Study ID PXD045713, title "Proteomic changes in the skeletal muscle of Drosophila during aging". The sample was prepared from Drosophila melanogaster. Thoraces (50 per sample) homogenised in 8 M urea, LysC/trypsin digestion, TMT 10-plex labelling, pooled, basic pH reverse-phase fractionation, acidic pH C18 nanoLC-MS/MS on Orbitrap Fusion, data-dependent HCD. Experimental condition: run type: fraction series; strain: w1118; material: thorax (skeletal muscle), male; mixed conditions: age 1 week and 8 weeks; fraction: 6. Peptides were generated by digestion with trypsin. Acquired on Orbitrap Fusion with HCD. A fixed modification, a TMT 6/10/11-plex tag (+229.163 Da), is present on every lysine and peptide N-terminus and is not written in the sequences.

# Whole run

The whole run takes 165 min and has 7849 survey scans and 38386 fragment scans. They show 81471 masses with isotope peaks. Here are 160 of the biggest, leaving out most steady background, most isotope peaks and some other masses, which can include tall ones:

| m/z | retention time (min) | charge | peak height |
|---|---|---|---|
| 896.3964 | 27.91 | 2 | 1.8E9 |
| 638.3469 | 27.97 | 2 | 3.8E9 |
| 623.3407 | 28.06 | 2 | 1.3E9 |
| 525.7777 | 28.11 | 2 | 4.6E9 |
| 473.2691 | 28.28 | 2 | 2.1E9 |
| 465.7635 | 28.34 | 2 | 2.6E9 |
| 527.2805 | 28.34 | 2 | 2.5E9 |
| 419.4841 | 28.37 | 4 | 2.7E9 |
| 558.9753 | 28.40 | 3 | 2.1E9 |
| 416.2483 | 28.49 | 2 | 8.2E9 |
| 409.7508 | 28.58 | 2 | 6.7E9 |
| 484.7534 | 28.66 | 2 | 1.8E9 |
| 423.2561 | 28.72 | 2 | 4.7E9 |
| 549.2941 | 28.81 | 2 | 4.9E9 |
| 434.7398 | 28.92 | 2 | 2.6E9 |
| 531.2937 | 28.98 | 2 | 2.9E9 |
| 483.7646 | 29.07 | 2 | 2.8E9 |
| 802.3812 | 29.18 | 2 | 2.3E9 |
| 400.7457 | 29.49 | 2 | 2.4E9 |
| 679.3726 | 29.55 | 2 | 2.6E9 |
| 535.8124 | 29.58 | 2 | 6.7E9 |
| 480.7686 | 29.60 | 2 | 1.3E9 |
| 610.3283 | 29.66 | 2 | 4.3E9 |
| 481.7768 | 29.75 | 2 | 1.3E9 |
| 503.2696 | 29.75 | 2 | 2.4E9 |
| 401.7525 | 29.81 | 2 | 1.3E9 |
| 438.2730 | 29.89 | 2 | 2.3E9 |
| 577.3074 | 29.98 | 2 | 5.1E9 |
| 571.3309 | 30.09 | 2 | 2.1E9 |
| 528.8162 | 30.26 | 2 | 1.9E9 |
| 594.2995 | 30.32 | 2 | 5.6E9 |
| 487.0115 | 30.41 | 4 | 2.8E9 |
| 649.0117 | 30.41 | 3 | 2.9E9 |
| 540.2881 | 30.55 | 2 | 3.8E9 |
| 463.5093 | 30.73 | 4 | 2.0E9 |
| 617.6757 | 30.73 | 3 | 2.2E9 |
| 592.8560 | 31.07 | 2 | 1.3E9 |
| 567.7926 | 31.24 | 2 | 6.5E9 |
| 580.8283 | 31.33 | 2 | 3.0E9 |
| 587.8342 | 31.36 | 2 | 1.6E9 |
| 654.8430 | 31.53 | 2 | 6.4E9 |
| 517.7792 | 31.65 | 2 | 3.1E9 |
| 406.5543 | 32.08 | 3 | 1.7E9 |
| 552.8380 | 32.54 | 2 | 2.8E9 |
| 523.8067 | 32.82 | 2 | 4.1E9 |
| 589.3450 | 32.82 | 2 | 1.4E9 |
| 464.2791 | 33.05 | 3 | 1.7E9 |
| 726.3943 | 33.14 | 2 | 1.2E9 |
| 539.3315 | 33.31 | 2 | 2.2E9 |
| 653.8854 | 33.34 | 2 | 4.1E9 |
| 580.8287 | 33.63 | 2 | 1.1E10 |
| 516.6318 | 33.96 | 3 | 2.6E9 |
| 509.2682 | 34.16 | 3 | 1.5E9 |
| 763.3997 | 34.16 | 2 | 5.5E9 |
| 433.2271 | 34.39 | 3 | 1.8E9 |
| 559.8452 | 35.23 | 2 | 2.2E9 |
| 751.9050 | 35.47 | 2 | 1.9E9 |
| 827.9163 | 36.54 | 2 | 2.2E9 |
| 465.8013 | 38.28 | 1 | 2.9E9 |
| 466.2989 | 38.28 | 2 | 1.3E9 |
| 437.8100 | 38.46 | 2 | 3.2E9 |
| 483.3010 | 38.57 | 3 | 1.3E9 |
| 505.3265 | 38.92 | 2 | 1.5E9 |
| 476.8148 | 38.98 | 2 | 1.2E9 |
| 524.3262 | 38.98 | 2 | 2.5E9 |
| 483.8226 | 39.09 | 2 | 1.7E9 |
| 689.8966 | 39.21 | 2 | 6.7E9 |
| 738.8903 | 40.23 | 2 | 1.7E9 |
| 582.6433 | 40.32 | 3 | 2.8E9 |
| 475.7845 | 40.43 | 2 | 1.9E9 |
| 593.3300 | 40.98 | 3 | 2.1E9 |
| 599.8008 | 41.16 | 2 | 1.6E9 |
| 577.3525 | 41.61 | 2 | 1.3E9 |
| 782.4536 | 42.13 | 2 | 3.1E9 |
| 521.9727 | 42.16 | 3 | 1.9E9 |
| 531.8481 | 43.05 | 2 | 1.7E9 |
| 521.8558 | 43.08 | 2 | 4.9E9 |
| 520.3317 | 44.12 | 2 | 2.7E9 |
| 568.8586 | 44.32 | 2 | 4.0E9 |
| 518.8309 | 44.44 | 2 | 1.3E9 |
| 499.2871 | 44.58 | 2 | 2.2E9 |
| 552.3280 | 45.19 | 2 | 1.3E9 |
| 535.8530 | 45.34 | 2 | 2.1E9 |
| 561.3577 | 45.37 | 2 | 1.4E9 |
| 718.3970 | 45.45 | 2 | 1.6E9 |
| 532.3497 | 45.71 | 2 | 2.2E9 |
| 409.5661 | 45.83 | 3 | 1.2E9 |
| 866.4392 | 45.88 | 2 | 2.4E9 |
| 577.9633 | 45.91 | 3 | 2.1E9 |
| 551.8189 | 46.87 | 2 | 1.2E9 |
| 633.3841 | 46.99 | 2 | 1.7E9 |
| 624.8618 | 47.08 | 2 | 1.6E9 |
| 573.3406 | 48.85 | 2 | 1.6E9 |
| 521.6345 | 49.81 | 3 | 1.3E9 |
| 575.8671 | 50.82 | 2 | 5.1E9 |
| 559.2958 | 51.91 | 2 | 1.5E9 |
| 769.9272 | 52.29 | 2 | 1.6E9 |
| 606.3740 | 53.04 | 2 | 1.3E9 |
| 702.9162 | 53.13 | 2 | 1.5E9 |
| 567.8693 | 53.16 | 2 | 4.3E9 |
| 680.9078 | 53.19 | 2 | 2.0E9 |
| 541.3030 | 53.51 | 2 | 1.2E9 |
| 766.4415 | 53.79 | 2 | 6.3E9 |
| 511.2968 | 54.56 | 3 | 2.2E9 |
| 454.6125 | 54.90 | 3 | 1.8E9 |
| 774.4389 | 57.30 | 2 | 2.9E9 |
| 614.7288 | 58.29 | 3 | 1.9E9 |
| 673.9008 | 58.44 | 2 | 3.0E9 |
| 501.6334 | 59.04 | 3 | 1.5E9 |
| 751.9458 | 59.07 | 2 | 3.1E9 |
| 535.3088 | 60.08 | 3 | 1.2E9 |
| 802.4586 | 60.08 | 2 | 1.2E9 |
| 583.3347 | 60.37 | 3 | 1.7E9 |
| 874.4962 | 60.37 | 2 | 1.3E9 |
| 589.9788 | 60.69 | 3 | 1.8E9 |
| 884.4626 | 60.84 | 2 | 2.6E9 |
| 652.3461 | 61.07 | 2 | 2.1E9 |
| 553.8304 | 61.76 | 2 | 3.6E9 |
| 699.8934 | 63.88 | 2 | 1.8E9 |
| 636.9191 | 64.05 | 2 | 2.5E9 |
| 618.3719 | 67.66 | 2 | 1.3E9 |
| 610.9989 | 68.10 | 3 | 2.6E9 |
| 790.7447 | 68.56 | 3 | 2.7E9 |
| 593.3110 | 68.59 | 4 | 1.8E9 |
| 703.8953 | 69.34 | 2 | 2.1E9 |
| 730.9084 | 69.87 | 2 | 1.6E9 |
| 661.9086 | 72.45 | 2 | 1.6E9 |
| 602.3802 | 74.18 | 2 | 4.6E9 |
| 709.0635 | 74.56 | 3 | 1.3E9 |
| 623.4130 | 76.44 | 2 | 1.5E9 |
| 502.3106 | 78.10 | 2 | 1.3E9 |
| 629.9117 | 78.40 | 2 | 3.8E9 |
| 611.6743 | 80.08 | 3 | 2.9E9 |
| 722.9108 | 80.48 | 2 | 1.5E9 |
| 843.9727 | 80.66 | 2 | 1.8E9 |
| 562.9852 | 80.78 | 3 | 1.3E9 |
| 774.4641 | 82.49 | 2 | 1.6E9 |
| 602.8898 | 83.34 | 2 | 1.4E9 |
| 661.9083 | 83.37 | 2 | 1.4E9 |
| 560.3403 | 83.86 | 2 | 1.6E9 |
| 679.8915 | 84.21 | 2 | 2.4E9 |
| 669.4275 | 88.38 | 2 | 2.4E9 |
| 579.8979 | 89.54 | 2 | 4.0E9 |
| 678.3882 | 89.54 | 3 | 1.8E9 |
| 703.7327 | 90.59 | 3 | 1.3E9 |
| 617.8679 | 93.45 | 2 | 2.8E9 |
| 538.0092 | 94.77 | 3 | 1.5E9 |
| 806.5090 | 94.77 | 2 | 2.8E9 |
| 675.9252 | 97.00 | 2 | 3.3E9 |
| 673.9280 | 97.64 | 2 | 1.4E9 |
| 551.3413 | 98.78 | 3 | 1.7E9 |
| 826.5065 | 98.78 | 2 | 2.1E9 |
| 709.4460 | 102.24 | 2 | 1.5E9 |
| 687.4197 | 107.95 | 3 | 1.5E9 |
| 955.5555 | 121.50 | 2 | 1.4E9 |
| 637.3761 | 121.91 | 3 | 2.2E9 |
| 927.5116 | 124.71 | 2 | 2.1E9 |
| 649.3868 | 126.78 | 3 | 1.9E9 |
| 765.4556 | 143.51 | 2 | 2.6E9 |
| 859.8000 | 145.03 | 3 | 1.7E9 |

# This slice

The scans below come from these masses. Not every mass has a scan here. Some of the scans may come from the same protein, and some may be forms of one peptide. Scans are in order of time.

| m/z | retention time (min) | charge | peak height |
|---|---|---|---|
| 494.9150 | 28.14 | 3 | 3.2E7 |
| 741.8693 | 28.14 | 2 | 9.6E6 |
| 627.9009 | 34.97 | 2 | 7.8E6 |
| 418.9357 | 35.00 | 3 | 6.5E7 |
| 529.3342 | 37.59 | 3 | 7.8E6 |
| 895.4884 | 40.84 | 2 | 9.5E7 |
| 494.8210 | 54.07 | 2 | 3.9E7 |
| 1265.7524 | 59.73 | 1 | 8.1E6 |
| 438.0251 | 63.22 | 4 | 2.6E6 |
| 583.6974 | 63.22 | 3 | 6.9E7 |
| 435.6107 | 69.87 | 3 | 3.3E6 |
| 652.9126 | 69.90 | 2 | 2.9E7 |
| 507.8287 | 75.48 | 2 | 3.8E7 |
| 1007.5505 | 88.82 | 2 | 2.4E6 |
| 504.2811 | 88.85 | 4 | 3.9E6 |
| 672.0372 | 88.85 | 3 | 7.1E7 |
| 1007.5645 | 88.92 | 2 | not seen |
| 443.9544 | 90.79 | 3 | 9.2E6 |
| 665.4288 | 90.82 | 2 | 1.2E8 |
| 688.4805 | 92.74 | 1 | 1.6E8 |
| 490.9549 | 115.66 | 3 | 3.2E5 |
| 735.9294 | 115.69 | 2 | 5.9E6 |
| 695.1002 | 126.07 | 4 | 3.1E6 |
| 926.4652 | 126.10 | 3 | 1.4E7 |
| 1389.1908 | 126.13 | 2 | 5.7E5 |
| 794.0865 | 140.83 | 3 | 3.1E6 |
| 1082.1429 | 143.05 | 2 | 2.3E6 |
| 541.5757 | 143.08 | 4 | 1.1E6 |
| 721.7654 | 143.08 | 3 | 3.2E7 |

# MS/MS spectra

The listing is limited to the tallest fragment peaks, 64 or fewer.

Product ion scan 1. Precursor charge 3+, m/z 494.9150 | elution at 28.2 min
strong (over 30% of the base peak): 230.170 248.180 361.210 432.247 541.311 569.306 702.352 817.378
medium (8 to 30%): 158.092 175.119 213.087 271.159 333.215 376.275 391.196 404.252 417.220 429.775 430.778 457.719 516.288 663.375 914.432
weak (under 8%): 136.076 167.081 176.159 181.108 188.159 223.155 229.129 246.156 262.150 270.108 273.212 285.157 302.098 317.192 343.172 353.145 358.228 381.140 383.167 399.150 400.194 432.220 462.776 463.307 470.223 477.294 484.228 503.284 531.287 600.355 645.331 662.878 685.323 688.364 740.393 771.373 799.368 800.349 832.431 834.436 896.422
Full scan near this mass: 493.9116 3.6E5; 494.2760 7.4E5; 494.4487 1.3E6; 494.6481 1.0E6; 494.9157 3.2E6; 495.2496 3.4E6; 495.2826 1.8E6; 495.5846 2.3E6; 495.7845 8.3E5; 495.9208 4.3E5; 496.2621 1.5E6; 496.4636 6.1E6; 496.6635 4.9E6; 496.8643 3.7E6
Sequence: MAHPDGEVGNAR [99%]
Source protein: (S)-2-hydroxy-acid oxidase (CG18003-RC, A1Z8D2)
What each peak is: {"y1-NH3": 158.092, "y1": 175.119, "internal PD": 213.087, "y2-NH3": 229.129, "tag ion": 230.170, "y2": 246.156, "internal PDG": 270.108, "b3++": 285.157, "internal DGE": 302.098, "a1": 333.215, "y3-NH3": 343.172, "b1": 361.210, "b5++": 391.196, "internal PDGE": 399.150, "y4-NH3": 400.194, "a2": 404.252, "y4": 417.220, "b2": 432.247, "y9++": 457.719, "b7++": 484.228, "y5": 516.288, "a3": 541.311, "b3": 569.306, "y6": 645.331, "y7-NH3": 685.323, "y7": 702.352, "y8-H2O": 799.368, "y8-NH3": 800.349, "y8": 817.378, "y9-H2O": 896.422, "y9": 914.432}

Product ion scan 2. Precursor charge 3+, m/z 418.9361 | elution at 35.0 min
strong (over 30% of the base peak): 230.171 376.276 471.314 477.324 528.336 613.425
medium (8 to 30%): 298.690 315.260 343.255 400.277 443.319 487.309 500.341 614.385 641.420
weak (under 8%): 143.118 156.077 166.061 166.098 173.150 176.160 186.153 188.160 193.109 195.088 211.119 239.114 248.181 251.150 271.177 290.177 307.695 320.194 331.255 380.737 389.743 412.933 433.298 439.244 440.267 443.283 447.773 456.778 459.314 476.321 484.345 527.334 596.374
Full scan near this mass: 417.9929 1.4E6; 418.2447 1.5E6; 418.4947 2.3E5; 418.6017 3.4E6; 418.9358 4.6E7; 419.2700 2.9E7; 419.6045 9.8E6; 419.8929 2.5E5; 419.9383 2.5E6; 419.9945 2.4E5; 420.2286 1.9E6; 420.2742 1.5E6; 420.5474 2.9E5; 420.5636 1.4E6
Sequence: IGAGIHTK [99%]
Source protein: Large ribosomal subunit protein uL3 (RpL3, O16797)
What each peak is: {"internal HT-CO": 211.119, "tag ion": 230.171, "internal HT": 239.114, "internal IH": 251.150, "y3-H2O++": 298.690, "y3++": 307.695, "a1": 315.260, "b1": 343.255, "y1": 376.276, "b6-H2O++": 380.737, "b6++": 389.743, "b2": 400.277, "precursor-H2O+++": 412.933, "b7++": 440.267, "a3": 443.319, "y7-H2O++": 447.773, "y7++": 456.778, "y2-H2O": 459.314, "b3": 471.314, "y2": 477.324, "a4": 500.341, "b4": 528.336, "y3-H2O": 596.374, "a5": 613.425, "y3": 614.385, "b5": 641.420}

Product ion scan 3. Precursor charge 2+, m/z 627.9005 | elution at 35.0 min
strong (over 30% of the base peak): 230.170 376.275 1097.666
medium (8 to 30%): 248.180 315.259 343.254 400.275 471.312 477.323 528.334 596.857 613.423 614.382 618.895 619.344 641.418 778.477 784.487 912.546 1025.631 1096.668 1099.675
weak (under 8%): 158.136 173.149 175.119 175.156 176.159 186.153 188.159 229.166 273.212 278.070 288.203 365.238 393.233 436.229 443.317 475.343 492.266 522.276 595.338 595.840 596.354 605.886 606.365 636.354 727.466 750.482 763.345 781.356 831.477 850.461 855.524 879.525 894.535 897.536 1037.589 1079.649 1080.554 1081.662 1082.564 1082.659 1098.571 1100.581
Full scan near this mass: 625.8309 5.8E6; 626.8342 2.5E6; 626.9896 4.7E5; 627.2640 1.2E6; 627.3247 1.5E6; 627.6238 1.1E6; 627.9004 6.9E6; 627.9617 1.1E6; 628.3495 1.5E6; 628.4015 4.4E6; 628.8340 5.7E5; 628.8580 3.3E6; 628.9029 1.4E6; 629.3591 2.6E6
The same neutral mass as scan 2, in a different charge state and at about the same time. Shared peaks include that scan's b1, b2, b3, b4, b5, y1, y2 and y3.
Sequence: IGAGIHTK [99%]
Source protein: Large ribosomal subunit protein uL3 (RpL3, O16797)
What each peak is: {"tag ion": 230.170, "a1": 315.259, "b1": 343.254, "y1": 376.275, "b2": 400.275, "a3": 443.317, "b3": 471.312, "y2": 477.323, "b4": 528.334, "a5": 613.423, "y3": 614.382, "precursor-H2O++": 618.895, "b5": 641.418, "y4": 727.466, "a6": 750.482, "b6": 778.477, "y5": 784.487, "y6": 855.524, "b7": 879.525, "y7-H2O": 894.535, "y7": 912.546}

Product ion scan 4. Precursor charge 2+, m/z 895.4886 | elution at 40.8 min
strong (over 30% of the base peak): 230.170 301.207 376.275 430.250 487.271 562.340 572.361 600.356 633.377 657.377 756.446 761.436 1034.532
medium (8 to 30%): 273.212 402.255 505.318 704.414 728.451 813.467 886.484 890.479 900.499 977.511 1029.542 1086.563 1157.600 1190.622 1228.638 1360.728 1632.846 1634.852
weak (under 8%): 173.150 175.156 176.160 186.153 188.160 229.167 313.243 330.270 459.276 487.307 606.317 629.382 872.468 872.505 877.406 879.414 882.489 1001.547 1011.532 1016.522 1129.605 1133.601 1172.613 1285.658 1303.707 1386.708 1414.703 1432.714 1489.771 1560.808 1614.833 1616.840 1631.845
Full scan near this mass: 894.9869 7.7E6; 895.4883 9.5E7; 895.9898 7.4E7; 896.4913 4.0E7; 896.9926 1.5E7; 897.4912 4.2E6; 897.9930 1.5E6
Sequence: AEGLGVGSEGAAGEK [99%]
Source protein: Ryanodine receptor (RyR, Q24498)
What each peak is: {"tag ion": 230.170, "a1": 273.212, "b1": 301.207, "y1": 376.275, "a2": 402.255, "b2": 430.250, "a3": 459.276, "b3": 487.271, "y2-H2O": 487.307, "y2": 505.318, "y3": 562.340, "a4": 572.361, "b4": 600.356, "a5": 629.382, "y4": 633.377, "b5": 657.377, "y5": 704.414, "a6": 728.451, "b6": 756.446, "y6": 761.436, "b7": 813.467, "y7-H2O": 872.468, "a8": 872.505, "b8-H2O": 882.489, "precursor-H2O++": 886.484, "y7": 890.479, "b8": 900.499, "y8": 977.511, "a9": 1001.547, "b9-H2O": 1011.532, "y9-H2O": 1016.522, "b9": 1029.542, "y9": 1034.532, "b10": 1086.563, "a11": 1129.605, "y10": 1133.601, "b11": 1157.600, "y11-H2O": 1172.613, "y11": 1190.622, "b12": 1228.638, "b13": 1285.658, "y12": 1303.707, "y13": 1360.728, "a14": 1386.708, "b14": 1414.703, "y14": 1489.771}

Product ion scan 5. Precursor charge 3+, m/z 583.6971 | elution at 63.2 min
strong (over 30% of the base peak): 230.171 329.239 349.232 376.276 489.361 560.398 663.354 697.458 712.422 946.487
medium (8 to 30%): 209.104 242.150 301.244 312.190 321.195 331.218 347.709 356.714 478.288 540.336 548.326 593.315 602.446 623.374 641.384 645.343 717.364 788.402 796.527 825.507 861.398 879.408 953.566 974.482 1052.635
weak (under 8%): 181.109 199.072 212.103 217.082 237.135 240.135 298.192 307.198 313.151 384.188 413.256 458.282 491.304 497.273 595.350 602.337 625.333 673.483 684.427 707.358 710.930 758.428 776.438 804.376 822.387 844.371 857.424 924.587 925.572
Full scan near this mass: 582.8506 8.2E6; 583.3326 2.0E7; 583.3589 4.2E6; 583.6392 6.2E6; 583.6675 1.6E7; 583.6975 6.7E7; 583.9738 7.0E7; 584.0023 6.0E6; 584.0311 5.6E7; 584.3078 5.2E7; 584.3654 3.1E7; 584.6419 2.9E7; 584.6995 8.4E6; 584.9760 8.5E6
Sequence: VPNTALQVHALK [99%]
Source protein: Ryanodine receptor (RyR, Q24498)
What each peak is: {"internal HA-CO": 181.109, "internal HA": 209.104, "internal PN": 212.103, "tag ion": 230.171, "internal VH": 237.135, "internal LQ": 242.150, "a1": 301.244, "internal PNT": 313.151, "b1": 329.239, "y4++": 349.232, "y1": 376.276, "internal PNTA": 384.188, "y2": 489.361, "internal PNTAL": 497.273, "b3": 540.336, "y3": 560.398, "b9++": 595.350, "b4-H2O": 623.374, "internal PNTALQ": 625.333, "b4": 641.384, "a5": 684.427, "y4": 697.458, "y11++": 710.930, "b5": 712.422, "y5": 796.527, "b6": 825.507, "y6": 924.587, "a7": 925.572, "b7": 953.566, "b8": 1052.635}

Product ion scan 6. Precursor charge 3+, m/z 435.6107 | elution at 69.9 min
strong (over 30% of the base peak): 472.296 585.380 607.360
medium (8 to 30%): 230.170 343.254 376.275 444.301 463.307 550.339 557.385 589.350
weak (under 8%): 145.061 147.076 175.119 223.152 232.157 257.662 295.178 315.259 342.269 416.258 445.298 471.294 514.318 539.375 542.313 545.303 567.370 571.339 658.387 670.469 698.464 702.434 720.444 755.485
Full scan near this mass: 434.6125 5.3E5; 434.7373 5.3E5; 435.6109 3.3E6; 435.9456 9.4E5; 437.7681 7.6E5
Sequence: IEILGSSK [99%]
Source protein: Ryanodine receptor (RyR, Q24498)
What each peak is: {"internal GS": 145.061, "y2-H2O++": 223.152, "tag ion": 230.170, "y2++": 232.157, "y4-H2O++": 295.178, "a1": 315.259, "b1": 343.254, "y1": 376.275, "a2": 444.301, "y2-H2O": 445.298, "y2": 463.307, "b2": 472.296, "y3": 550.339, "a3": 557.385, "b3-H2O": 567.370, "b3": 585.380, "y4-H2O": 589.350, "y4": 607.360, "a4": 670.469, "b4": 698.464, "y5-H2O": 702.434, "y5": 720.444, "b5": 755.485}

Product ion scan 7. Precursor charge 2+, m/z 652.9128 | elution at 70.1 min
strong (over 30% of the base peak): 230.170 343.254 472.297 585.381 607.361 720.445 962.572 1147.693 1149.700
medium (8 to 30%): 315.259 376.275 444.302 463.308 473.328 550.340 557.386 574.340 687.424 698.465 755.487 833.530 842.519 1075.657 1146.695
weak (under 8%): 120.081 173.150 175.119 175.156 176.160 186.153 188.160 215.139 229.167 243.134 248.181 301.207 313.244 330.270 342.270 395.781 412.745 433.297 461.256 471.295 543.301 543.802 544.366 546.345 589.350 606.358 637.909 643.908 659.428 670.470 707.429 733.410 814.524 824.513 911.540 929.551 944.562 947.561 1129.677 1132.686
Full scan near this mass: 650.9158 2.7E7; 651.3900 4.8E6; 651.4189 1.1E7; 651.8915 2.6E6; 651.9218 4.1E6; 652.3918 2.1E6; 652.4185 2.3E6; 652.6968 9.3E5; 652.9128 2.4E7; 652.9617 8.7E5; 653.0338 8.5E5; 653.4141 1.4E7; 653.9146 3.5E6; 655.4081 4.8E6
Same neutral mass as scan 6, in a different charge state and at about the same time. Shared peaks include that scan's b3, b4, b5, y1, y2, y3, y4 and y5.
Sequence: IEILGSSK [99%]
Source protein: Ryanodine receptor (RyR, Q24498)
What each peak is: {"internal EI-CO": 215.139, "tag ion": 230.170, "internal EI": 243.134, "a1": 315.259, "b1": 343.254, "y1": 376.275, "a2": 444.302, "y2": 463.308, "b2": 472.297, "y3": 550.340, "a3": 557.386, "b3": 585.381, "y4-H2O": 589.350, "y4": 607.361, "precursor-H2O++": 643.908, "a4": 670.470, "b4": 698.465, "y5": 720.445, "b5": 755.487, "a6": 814.524, "b6-H2O": 824.513, "y6": 833.530, "b6": 842.519, "b7-H2O": 911.540, "b7": 929.551, "y7-H2O": 944.562, "y7": 962.572}

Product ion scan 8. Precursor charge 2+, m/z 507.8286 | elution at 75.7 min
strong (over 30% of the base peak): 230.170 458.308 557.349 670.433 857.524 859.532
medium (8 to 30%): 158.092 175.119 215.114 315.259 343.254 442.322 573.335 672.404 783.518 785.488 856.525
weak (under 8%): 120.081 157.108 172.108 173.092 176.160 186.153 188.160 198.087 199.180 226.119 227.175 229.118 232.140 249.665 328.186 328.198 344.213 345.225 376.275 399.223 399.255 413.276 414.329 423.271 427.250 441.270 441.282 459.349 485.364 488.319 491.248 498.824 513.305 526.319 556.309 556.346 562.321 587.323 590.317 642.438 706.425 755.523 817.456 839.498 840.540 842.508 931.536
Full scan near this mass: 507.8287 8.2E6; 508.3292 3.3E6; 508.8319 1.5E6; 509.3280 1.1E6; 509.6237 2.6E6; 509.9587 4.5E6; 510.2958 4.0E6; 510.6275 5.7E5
Sequence: LVDLLGR [85%]; or IVDLIGR [10%]
These differ only by I and L, which have the same mass.
Source protein: Ryanodine receptor (RyR, Q24498)
What each peak is (best match): {"y1-H2O": 157.108, "y1-NH3": 158.092, "y1": 175.119, "internal LL-CO": 199.180, "y2-NH3": 215.114, "internal LL": 227.175, "internal DL": 229.118, "tag ion": 230.170, "y2": 232.140, "a1": 315.259, "internal VDL": 328.186, "y3-NH3": 328.198, "b1": 343.254, "y3": 345.225, "internal DLLG": 399.223, "a2": 414.329, "internal VDLL": 441.270, "y4-NH3": 441.282, "b2": 442.322, "y4": 458.308, "precursor-H2O++": 498.824, "y5-NH3": 556.309, "b3": 557.349, "y5": 573.335, "a4": 642.438, "b4": 670.433, "y6": 672.404, "a5": 755.523, "b5": 783.518, "b6": 840.540}

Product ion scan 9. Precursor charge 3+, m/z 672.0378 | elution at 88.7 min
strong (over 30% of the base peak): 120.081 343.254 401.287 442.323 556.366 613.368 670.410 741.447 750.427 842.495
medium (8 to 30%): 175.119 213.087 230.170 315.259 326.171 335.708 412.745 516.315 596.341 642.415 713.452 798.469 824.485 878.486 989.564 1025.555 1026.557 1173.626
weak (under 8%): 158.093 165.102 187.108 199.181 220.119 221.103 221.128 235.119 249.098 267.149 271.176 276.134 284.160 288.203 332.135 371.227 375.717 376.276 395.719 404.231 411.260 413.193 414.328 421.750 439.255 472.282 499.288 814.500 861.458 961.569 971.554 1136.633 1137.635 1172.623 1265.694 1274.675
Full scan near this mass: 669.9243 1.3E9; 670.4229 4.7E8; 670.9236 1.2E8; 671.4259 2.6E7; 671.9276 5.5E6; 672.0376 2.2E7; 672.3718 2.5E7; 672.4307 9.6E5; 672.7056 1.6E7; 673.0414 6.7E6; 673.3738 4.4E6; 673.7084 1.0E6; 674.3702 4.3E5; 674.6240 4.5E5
Sequence: LVNNATFFQHPDLIR [99%]
Source protein: Ryanodine receptor (RyR, Q24498)
What each peak is: {"F immonium": 120.081, "y1-NH3": 158.093, "y1": 175.119, "internal PD": 213.087, "tag ion": 230.170, "internal HP": 235.119, "y2-NH3": 271.176, "internal FQ": 276.134, "y2": 288.203, "a1": 315.259, "internal PDL": 326.171, "b1": 343.254, "y6++": 375.717, "y3": 401.287, "internal FQH": 413.193, "a2": 414.328, "internal PDLI": 439.255, "b2": 442.323, "y4-NH3": 499.288, "y4": 516.315, "b3": 556.366, "y5-NH3": 596.341, "y5": 613.368, "a4": 642.415, "b4": 670.410, "a5": 713.452, "b5": 741.447, "y6": 750.427, "a6": 814.500, "b6-H2O": 824.485, "b6": 842.495, "y7-NH3": 861.458, "y7": 878.486, "a7": 961.569, "b7-H2O": 971.554, "b7": 989.564, "y8": 1025.555, "y8 isotope": 1026.557, "b8": 1136.633, "b8 isotope": 1137.635, "y9": 1172.623, "y9 isotope": 1173.626}

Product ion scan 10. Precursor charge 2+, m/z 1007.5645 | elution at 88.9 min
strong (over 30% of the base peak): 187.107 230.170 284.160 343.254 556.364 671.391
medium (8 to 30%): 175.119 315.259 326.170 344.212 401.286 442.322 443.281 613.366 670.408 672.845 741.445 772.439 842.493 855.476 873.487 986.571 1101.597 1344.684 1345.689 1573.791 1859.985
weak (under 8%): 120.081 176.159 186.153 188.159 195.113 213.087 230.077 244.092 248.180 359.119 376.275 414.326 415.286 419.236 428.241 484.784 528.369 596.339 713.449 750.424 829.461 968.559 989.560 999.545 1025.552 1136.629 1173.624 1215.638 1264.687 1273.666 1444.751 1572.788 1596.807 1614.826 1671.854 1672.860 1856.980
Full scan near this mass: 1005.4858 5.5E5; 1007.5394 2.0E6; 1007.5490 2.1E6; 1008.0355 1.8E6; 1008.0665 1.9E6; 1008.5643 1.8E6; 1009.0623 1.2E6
The same neutral mass as scan 9, at another charge and at about the same time. Recurring here: that scan's b6, b7, b8, y1, y3, y5, y6 and y8.
Sequence: LVNNATFFQHPDLIR [90%]
Source protein: Ryanodine receptor (RyR, Q24498)
What each peak is: {"F immonium": 120.081, "y1": 175.119, "tag ion": 230.170, "a1": 315.259, "internal PDL": 326.170, "b1": 343.254, "y3": 401.286, "a2": 414.326, "b2": 442.322, "a3": 528.369, "b3": 556.364, "y5-NH3": 596.339, "y5": 613.366, "b4": 670.408, "a5": 713.449, "b5": 741.445, "y6": 750.424, "b6": 842.493, "b7": 989.560, "y8": 1025.552, "b8": 1136.629, "b9": 1264.687, "y10": 1273.666, "y13": 1572.788, "b12-NH3": 1596.807, "y14": 1671.854, "y14 isotope": 1672.860}

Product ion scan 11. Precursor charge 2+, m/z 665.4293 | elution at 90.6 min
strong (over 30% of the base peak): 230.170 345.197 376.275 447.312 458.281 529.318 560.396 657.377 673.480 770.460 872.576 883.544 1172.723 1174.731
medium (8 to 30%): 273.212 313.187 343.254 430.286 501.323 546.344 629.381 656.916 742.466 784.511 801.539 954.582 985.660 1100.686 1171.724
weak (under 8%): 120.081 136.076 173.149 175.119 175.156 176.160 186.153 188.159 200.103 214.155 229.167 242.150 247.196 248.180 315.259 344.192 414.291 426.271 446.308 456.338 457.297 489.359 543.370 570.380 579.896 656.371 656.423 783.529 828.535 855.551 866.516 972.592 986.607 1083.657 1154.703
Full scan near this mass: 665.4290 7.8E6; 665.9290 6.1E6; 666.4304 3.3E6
Sequence: DLAQLIAK [99%]
Source protein: Heat shock protein 75 kDa, mitochondrial (Trap1, A1Z6L9)
What each peak is: {"internal AQ": 200.103, "internal QL-CO": 214.155, "tag ion": 230.170, "internal QL": 242.150, "internal LAQ": 313.187, "b1": 345.197, "y1": 376.275, "internal LAQL": 426.271, "a2": 430.286, "y2": 447.312, "b2": 458.281, "a3": 501.323, "b3": 529.318, "y3-NH3": 543.370, "y3": 560.396, "a4": 629.381, "precursor-H2O++": 656.423, "precursor-NH3++": 656.916, "b4": 657.377, "y4": 673.480, "a5": 742.466, "b5": 770.460, "y5-NH3": 784.511, "y5": 801.539, "y6-NH3": 855.551, "b6-NH3": 866.516, "y6": 872.576, "b6": 883.544, "b7": 954.582, "y7": 985.660}

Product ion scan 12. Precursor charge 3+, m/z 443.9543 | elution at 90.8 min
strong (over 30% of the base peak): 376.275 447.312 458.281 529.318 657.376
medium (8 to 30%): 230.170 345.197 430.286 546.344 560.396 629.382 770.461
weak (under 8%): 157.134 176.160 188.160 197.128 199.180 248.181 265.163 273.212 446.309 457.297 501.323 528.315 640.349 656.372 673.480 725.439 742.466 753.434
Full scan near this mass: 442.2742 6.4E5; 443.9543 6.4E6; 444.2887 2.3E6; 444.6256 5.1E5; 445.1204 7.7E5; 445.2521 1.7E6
The same neutral mass as scan 11, at another charge and at about the same time. Recurring here: that scan's b2, b3, b4, b5, y1, y2, y3 and y4.
Sequence: DLAQLIAK [99%]
Source protein: Heat shock protein 75 kDa, mitochondrial (Trap1, A1Z6L9)
What each peak is: {"tag ion": 230.170, "b1": 345.197, "y1": 376.275, "a2": 430.286, "y2": 447.312, "b2": 458.281, "a3": 501.323, "b3": 529.318, "y3": 560.396, "a4": 629.382, "b4-NH3": 640.349, "b4": 657.376, "y4": 673.480, "a5": 742.466, "b5-NH3": 753.434, "b5": 770.461}

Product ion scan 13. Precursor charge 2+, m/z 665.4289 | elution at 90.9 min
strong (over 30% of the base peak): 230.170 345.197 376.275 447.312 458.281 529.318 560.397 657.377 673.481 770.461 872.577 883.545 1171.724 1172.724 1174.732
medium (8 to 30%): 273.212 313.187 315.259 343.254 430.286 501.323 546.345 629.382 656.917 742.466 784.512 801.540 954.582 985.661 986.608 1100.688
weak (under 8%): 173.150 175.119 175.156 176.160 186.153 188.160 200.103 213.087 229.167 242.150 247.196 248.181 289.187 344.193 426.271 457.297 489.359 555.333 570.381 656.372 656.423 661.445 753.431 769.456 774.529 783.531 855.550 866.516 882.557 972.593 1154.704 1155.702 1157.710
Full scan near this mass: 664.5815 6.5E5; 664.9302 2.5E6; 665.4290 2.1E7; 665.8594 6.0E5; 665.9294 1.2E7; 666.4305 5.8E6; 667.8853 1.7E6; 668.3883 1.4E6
The same precursor as scan 11 and at about the same time. The peaks in common include that scan's b7, y1, y2, y3, y4, y5, y6 and y7.
Sequence: DLAQLIAK [99%]
Source protein: Heat shock protein 75 kDa, mitochondrial (Trap1, A1Z6L9)
What each peak is: {"internal AQ": 200.103, "tag ion": 230.170, "internal QL": 242.150, "internal LAQ": 313.187, "b1": 345.197, "y1": 376.275, "internal LAQL": 426.271, "a2": 430.286, "y2": 447.312, "b2": 458.281, "a3": 501.323, "b3": 529.318, "y3": 560.397, "a4": 629.382, "precursor-H2O++": 656.423, "precursor-NH3++": 656.917, "b4": 657.377, "y4": 673.481, "a5": 742.466, "b5-NH3": 753.431, "b5": 770.461, "y5-NH3": 784.512, "y5": 801.540, "y6-NH3": 855.550, "b6-NH3": 866.516, "y6": 872.577, "b6": 883.545, "b7": 954.582, "y7": 985.661}
Apparently also in the isolation window: IPDITAIK, charge 2, m/z 664.93; its peaks: y2 489.359, b3 555.333, y4 661.445, y5 774.529, y7 986.608

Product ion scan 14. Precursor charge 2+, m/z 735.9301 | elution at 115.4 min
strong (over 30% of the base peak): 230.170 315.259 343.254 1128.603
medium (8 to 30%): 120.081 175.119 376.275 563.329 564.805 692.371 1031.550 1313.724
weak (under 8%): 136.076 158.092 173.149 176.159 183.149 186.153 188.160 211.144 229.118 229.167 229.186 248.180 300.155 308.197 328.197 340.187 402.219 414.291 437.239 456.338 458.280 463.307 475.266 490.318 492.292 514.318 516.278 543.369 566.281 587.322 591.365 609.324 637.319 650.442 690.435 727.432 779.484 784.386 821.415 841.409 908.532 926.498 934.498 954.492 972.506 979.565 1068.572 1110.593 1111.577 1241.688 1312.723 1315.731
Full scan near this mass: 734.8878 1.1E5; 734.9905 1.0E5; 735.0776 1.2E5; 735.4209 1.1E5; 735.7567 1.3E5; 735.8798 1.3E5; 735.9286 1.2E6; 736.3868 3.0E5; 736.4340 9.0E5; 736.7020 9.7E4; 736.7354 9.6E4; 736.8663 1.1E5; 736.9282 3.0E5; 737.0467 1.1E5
Sequence: IPPLEEAFGLR [99%]
Source protein: Phospholipase A2 (CG1672, Q7JX94)
What each peak is: {"F immonium": 120.081, "y1-NH3": 158.092, "y1": 175.119, "internal PL-CO": 183.149, "internal PL": 211.144, "tag ion": 230.170, "internal PPL": 308.197, "a1": 315.259, "y3-NH3": 328.197, "internal PLE": 340.187, "b1": 343.254, "internal PPLE": 437.239, "y4-NH3": 475.266, "y4": 492.292, "y9++": 516.278, "y5": 563.329, "y10++": 564.805, "internal PPLEE": 566.281, "internal PPLEEA": 637.319, "b4": 650.442, "y6": 692.371, "b5": 779.484, "y7": 821.415, "b6": 908.532, "y8": 934.498, "b7": 979.565, "y9": 1031.550, "y10-H2O": 1110.593, "y10-NH3": 1111.577, "y10": 1128.603}

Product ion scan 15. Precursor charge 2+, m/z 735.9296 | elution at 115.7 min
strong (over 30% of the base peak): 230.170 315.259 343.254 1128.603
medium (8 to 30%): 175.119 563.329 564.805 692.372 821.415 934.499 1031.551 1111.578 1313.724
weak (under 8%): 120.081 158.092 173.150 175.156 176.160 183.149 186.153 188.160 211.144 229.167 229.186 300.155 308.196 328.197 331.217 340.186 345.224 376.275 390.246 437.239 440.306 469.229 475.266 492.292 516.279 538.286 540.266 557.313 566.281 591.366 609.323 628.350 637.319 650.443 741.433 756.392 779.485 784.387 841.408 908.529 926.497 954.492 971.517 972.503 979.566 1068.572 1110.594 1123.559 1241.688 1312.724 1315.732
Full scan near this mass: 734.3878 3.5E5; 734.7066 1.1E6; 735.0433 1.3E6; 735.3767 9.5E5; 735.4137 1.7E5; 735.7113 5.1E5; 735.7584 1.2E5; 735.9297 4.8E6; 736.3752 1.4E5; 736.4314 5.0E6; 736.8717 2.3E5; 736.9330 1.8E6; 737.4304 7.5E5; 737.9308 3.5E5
Same precursor as scan 14 and at about the same time. Recurring here: that scan's y5, y6, y7, y8, y9, y9++, y10 and y10++.
Sequence: IPPLEEAFGLR [99%]
Source protein: Phospholipase A2 (CG1672, Q7JX94)
What each peak is: {"F immonium": 120.081, "y1-NH3": 158.092, "y1": 175.119, "internal PL-CO": 183.149, "internal PL": 211.144, "tag ion": 230.170, "internal PPL": 308.196, "a1": 315.259, "y3-NH3": 328.197, "internal PLE": 340.186, "b1": 343.254, "y3": 345.224, "internal PPLE": 437.239, "b2": 440.306, "internal PLEE": 469.229, "y4-NH3": 475.266, "y4": 492.292, "y9++": 516.279, "internal PLEEA": 540.266, "y5": 563.329, "y10++": 564.805, "internal PPLEE": 566.281, "internal PPLEEA": 637.319, "b4": 650.443, "y6": 692.372, "b5": 779.485, "y7": 821.415, "b6": 908.529, "y8": 934.499, "b7": 979.566, "y9": 1031.551, "y10-H2O": 1110.594, "y10-NH3": 1111.578, "y10": 1128.603}

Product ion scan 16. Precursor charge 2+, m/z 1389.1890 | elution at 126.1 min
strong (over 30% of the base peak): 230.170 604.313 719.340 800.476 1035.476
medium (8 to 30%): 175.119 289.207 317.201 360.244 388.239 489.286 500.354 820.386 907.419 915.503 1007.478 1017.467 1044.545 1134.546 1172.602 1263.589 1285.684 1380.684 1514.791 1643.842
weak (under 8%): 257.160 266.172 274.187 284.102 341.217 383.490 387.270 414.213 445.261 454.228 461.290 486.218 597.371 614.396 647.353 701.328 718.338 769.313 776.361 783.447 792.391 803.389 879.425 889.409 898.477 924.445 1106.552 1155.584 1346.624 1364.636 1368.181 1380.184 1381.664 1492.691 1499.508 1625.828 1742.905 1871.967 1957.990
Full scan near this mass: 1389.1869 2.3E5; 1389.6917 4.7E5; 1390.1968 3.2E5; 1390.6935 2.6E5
Sequence: SATDDTSQVETQLQEDWNLLVR [99%]
Source protein: Ryanodine receptor (RyR, Q24498)
What each peak is: {"y1": 175.119, "tag ion": 230.170, "y2-NH3": 257.160, "y2": 274.187, "a1": 289.207, "b1": 317.201, "internal NLL": 341.217, "a2": 360.244, "y3": 387.270, "b2": 388.239, "internal WNL": 414.213, "a3": 461.290, "internal LQED": 486.218, "b3": 489.286, "y4": 500.354, "y5-NH3": 597.371, "b4": 604.313, "y5": 614.396, "b5-H2O": 701.328, "b5": 719.340, "y6-NH3": 783.447, "a6": 792.391, "y6": 800.476, "b6": 820.386, "a7": 879.425, "b7-H2O": 889.409, "y7-NH3": 898.477, "b7": 907.419, "y7": 915.503, "a8": 1007.478, "b8-H2O": 1017.467, "b8": 1035.476, "y8": 1044.545, "a9": 1106.552, "b9": 1134.546, "y9-NH3": 1155.584, "y9": 1172.602, "b10": 1263.589, "y10": 1285.684, "b11-H2O": 1346.624, "b11": 1364.636, "precursor-H2O++": 1380.184, "precursor-NH3++": 1380.684, "b12": 1492.691, "y12": 1514.791, "y13-H2O": 1625.828, "y13": 1643.842, "y14": 1742.905, "y16": 1957.990}

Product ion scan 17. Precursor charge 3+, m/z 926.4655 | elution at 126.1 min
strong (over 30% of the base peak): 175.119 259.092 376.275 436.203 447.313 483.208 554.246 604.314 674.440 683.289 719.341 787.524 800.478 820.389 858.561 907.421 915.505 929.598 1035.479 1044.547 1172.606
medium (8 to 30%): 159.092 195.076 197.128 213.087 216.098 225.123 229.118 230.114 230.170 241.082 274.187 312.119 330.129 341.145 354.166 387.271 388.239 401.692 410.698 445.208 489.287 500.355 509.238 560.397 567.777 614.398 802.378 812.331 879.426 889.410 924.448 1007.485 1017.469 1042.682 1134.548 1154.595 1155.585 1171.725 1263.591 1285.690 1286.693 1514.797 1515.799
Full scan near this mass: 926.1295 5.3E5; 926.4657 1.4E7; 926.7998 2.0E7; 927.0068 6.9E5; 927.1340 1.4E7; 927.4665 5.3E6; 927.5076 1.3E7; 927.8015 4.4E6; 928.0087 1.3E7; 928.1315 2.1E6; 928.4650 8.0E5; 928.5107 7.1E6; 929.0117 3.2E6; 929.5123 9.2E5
The same neutral mass as scan 16, at another charge and at about the same time. Recurring here: scan 16's y4, y5, y6, y7, y8, y9, y10 and y12.
Sequence: SATDDTSQVETQLQEDWNLLVR [99%]
Source protein: Ryanodine receptor (RyR, Q24498)
What each peak is: {"W immonium": 159.092, "y1": 175.119, "internal SQ": 216.098, "internal VE": 229.118, "internal TQ": 230.114, "tag ion": 230.170, "y2": 274.187, "y3": 387.271, "b2": 388.239, "b3": 489.287, "y4": 500.355, "b4": 604.314, "y5": 614.398, "b5": 719.341, "y6": 800.478, "b6-H2O": 802.378, "b6": 820.389, "a7": 879.426, "b7-H2O": 889.410, "b7": 907.421, "y7": 915.505, "a8": 1007.485, "b8-H2O": 1017.469, "b8": 1035.479, "y8": 1044.547, "b9": 1134.548, "y9-H2O": 1154.595, "y9-NH3": 1155.585, "y9": 1172.606, "b10": 1263.591, "y10": 1285.690, "y10 isotope": 1286.693, "y12": 1514.797, "y12 isotope": 1515.799}

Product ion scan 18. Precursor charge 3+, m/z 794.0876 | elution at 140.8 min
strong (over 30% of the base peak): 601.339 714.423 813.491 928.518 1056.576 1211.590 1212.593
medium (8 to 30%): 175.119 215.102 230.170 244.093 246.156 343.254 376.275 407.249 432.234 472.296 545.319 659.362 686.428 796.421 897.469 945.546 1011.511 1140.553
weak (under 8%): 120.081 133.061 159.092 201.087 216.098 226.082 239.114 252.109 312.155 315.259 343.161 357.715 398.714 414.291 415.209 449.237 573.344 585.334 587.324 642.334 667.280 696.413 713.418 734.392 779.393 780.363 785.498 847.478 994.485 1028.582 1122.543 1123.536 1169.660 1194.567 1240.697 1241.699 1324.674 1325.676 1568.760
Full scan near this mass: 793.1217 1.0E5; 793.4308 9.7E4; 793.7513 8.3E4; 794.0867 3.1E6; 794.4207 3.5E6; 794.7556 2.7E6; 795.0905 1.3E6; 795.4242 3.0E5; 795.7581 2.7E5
Sequence: LEELVDQLAENTHNLWAR [99%]
Source protein: Ryanodine receptor (RyR, Q24498)
What each peak is: {"W immonium": 159.092, "y1": 175.119, "internal AE": 201.087, "internal VD": 215.102, "internal NT": 216.098, "tag ion": 230.170, "internal TH": 239.114, "internal DQ": 244.093, "y2": 246.156, "internal HN": 252.109, "a1": 315.259, "internal VDQ": 343.161, "b1": 343.254, "y6++": 398.714, "y3-NH3": 415.209, "y3": 432.234, "y7++": 449.237, "b2": 472.296, "y4": 545.319, "a3": 573.344, "b3": 601.339, "y5-NH3": 642.334, "y5": 659.362, "a4": 686.428, "b4-H2O": 696.413, "b4": 714.423, "y6-NH3": 779.393, "a5": 785.498, "y6": 796.421, "b5": 813.491, "y7": 897.469, "b6": 928.518, "y8-NH3": 994.485, "y8": 1011.511, "a7": 1028.582, "b7": 1056.576, "y9-H2O": 1122.543, "y9-NH3": 1123.536, "y9": 1140.553, "b8": 1169.660, "y10-NH3": 1194.567, "y10": 1211.590, "y10 isotope": 1212.593, "b9": 1240.697, "b9 isotope": 1241.699, "y11": 1324.674, "y11 isotope": 1325.676}

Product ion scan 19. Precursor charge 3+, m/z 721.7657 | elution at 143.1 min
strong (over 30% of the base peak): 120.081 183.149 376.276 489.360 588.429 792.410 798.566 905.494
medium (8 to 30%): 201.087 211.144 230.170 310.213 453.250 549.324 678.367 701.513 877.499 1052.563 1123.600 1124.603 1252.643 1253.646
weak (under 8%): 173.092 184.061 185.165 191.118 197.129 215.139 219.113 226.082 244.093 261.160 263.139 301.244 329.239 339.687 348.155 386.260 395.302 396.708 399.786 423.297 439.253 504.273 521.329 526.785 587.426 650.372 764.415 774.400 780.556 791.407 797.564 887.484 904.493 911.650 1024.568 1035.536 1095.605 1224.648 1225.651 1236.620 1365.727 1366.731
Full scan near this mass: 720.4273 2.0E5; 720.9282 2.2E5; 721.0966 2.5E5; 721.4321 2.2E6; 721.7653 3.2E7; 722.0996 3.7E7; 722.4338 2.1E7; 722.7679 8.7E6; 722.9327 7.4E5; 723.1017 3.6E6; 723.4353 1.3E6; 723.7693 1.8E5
Sequence: VGYENLFAEIPIVIK [99%]
Source protein: Eukaryotic translation initiation factor 3 subunit H (eIF3h, Q9U9Q4)
What each peak is: {"F immonium": 120.081, "internal AE-CO": 173.092, "internal IP-CO": 183.149, "internal FA-CO": 191.118, "internal AE": 201.087, "internal IP": 211.144, "internal FA": 219.113, "internal EN-H2O": 226.082, "tag ion": 230.170, "internal EN": 244.093, "internal LF": 261.160, "a1": 301.244, "internal PIV": 310.213, "b1": 329.239, "internal FAE": 348.155, "y1": 376.276, "b2": 386.260, "y5++": 399.786, "internal IPIV": 423.297, "y2": 489.360, "a3": 521.329, "b3": 549.324, "y3": 588.429, "a4": 650.372, "b4": 678.367, "y4": 701.513, "a5": 764.415, "b5-H2O": 774.400, "b5": 792.410, "y5": 798.566, "a6": 877.499, "b6-H2O": 887.484, "b6": 905.494, "y6": 911.650, "a7": 1024.568, "b7-NH3": 1035.536, "b7": 1052.563, "a8": 1095.605, "b8": 1123.600, "b8 isotope": 1124.603, "a9": 1224.648, "a9 isotope": 1225.651, "b9": 1252.643, "b9 isotope": 1253.646, "b10": 1365.727, "b10 isotope": 1366.731}

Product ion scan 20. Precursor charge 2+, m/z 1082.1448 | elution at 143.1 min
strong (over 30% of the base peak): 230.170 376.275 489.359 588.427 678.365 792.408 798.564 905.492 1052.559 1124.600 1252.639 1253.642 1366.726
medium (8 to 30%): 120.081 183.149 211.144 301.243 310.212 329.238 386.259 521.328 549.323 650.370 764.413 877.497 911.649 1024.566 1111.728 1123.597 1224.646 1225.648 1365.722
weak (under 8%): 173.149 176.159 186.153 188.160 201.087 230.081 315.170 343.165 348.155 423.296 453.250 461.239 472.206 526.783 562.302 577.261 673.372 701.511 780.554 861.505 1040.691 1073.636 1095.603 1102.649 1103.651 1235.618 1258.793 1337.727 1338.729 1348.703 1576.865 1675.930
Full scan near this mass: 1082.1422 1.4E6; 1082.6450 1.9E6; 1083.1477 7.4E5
The same neutral mass as scan 19, at another charge and at about the same time. The peaks in common include scan 19's b9, b10, y1, y2, y3, y4, y5 and y6.
Sequence: VGYENLFAEIPIVIK [99%]
Source protein: Eukaryotic translation initiation factor 3 subunit H (eIF3h, Q9U9Q4)
What each peak is: {"F immonium": 120.081, "internal IP-CO": 183.149, "internal AE": 201.087, "internal IP": 211.144, "tag ion": 230.170, "a1": 301.243, "internal PIV": 310.212, "b1": 329.238, "internal FAE": 348.155, "y1": 376.275, "b2": 386.259, "internal IPIV": 423.296, "internal LFAE": 461.239, "y2": 489.359, "a3": 521.328, "b3": 549.323, "y3": 588.427, "a4": 650.370, "b4": 678.365, "y4": 701.511, "a5": 764.413, "b5": 792.408, "y5": 798.564, "a6": 877.497, "b6": 905.492, "y6": 911.649, "a7": 1024.566, "y7": 1040.691, "b7": 1052.559, "precursor-NH3++": 1073.636, "a8": 1095.603, "y8": 1111.728, "b8": 1123.597, "b8 isotope": 1124.600, "a9": 1224.646, "a9 isotope": 1225.648, "b9-NH3": 1235.618, "b9": 1252.639, "b9 isotope": 1253.642, "y9": 1258.793, "a10": 1337.727, "a10 isotope": 1338.729, "b10-NH3": 1348.703, "b10": 1365.722, "b10 isotope": 1366.726}

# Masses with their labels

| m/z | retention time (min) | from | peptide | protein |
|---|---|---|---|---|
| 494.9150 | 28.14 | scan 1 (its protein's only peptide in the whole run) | MAHPDGEVGNAR | (S)-2-hydroxy-acid oxidase (A1Z8D2) (rests on one peptide) |
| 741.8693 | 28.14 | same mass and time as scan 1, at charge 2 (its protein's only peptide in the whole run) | MAHPDGEVGNAR | (S)-2-hydroxy-acid oxidase (A1Z8D2) (rests on one peptide) |
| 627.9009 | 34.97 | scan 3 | IGAGIHTK | RpL3 |
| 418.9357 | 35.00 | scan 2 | IGAGIHTK | RpL3 |
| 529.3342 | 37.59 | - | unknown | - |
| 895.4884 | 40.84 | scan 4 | AEGLGVGSEGAAGEK | RyR |
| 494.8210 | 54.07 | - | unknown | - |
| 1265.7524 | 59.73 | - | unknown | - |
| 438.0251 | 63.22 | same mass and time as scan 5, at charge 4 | VPNTALQVHALK | RyR |
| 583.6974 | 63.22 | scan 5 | VPNTALQVHALK | RyR |
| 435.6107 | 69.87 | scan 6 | IEILGSSK | RyR |
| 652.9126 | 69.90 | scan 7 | IEILGSSK | RyR |
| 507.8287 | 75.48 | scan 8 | LVDLLGR | RyR |
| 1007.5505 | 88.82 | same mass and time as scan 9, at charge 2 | LVNNATFFQHPDLIR | RyR |
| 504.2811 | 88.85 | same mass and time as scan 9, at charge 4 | LVNNATFFQHPDLIR | RyR |
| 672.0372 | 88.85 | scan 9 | LVNNATFFQHPDLIR | RyR |
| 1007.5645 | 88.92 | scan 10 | LVNNATFFQHPDLIR | RyR |
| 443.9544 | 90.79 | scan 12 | DLAQLIAK | Trap1 |
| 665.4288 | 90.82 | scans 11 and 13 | DLAQLIAK | Trap1 |
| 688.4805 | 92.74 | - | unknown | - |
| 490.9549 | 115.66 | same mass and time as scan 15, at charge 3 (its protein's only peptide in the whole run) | IPPLEEAFGLR | Phospholipase A2 (Q7JX94) (rests on one peptide) |
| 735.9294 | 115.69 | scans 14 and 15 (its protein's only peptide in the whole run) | IPPLEEAFGLR | Phospholipase A2 (Q7JX94) (rests on one peptide) |
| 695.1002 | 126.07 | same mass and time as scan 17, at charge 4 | SATDDTSQVETQLQEDWNLLVR | RyR |
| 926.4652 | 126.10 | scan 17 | SATDDTSQVETQLQEDWNLLVR | RyR |
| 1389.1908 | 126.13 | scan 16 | SATDDTSQVETQLQEDWNLLVR | RyR |
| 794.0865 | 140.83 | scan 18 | LEELVDQLAENTHNLWAR | RyR |
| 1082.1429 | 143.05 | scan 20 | VGYENLFAEIPIVIK | eIF3h |
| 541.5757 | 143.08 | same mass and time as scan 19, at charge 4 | VGYENLFAEIPIVIK | eIF3h |
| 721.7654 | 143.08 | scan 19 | VGYENLFAEIPIVIK | eIF3h |

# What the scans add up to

- Scans 4, 5, 6, 7, 8, 9, 10, 16, 17 and 18: 7 peptides of Ryanodine receptor (RyR, Q24498). These scans cover residues 983-1000, 1710-1721, 2252-2266, 2523-2529, 3491-3512, 3989-4003 and 4311-4318 of its 5127 residues.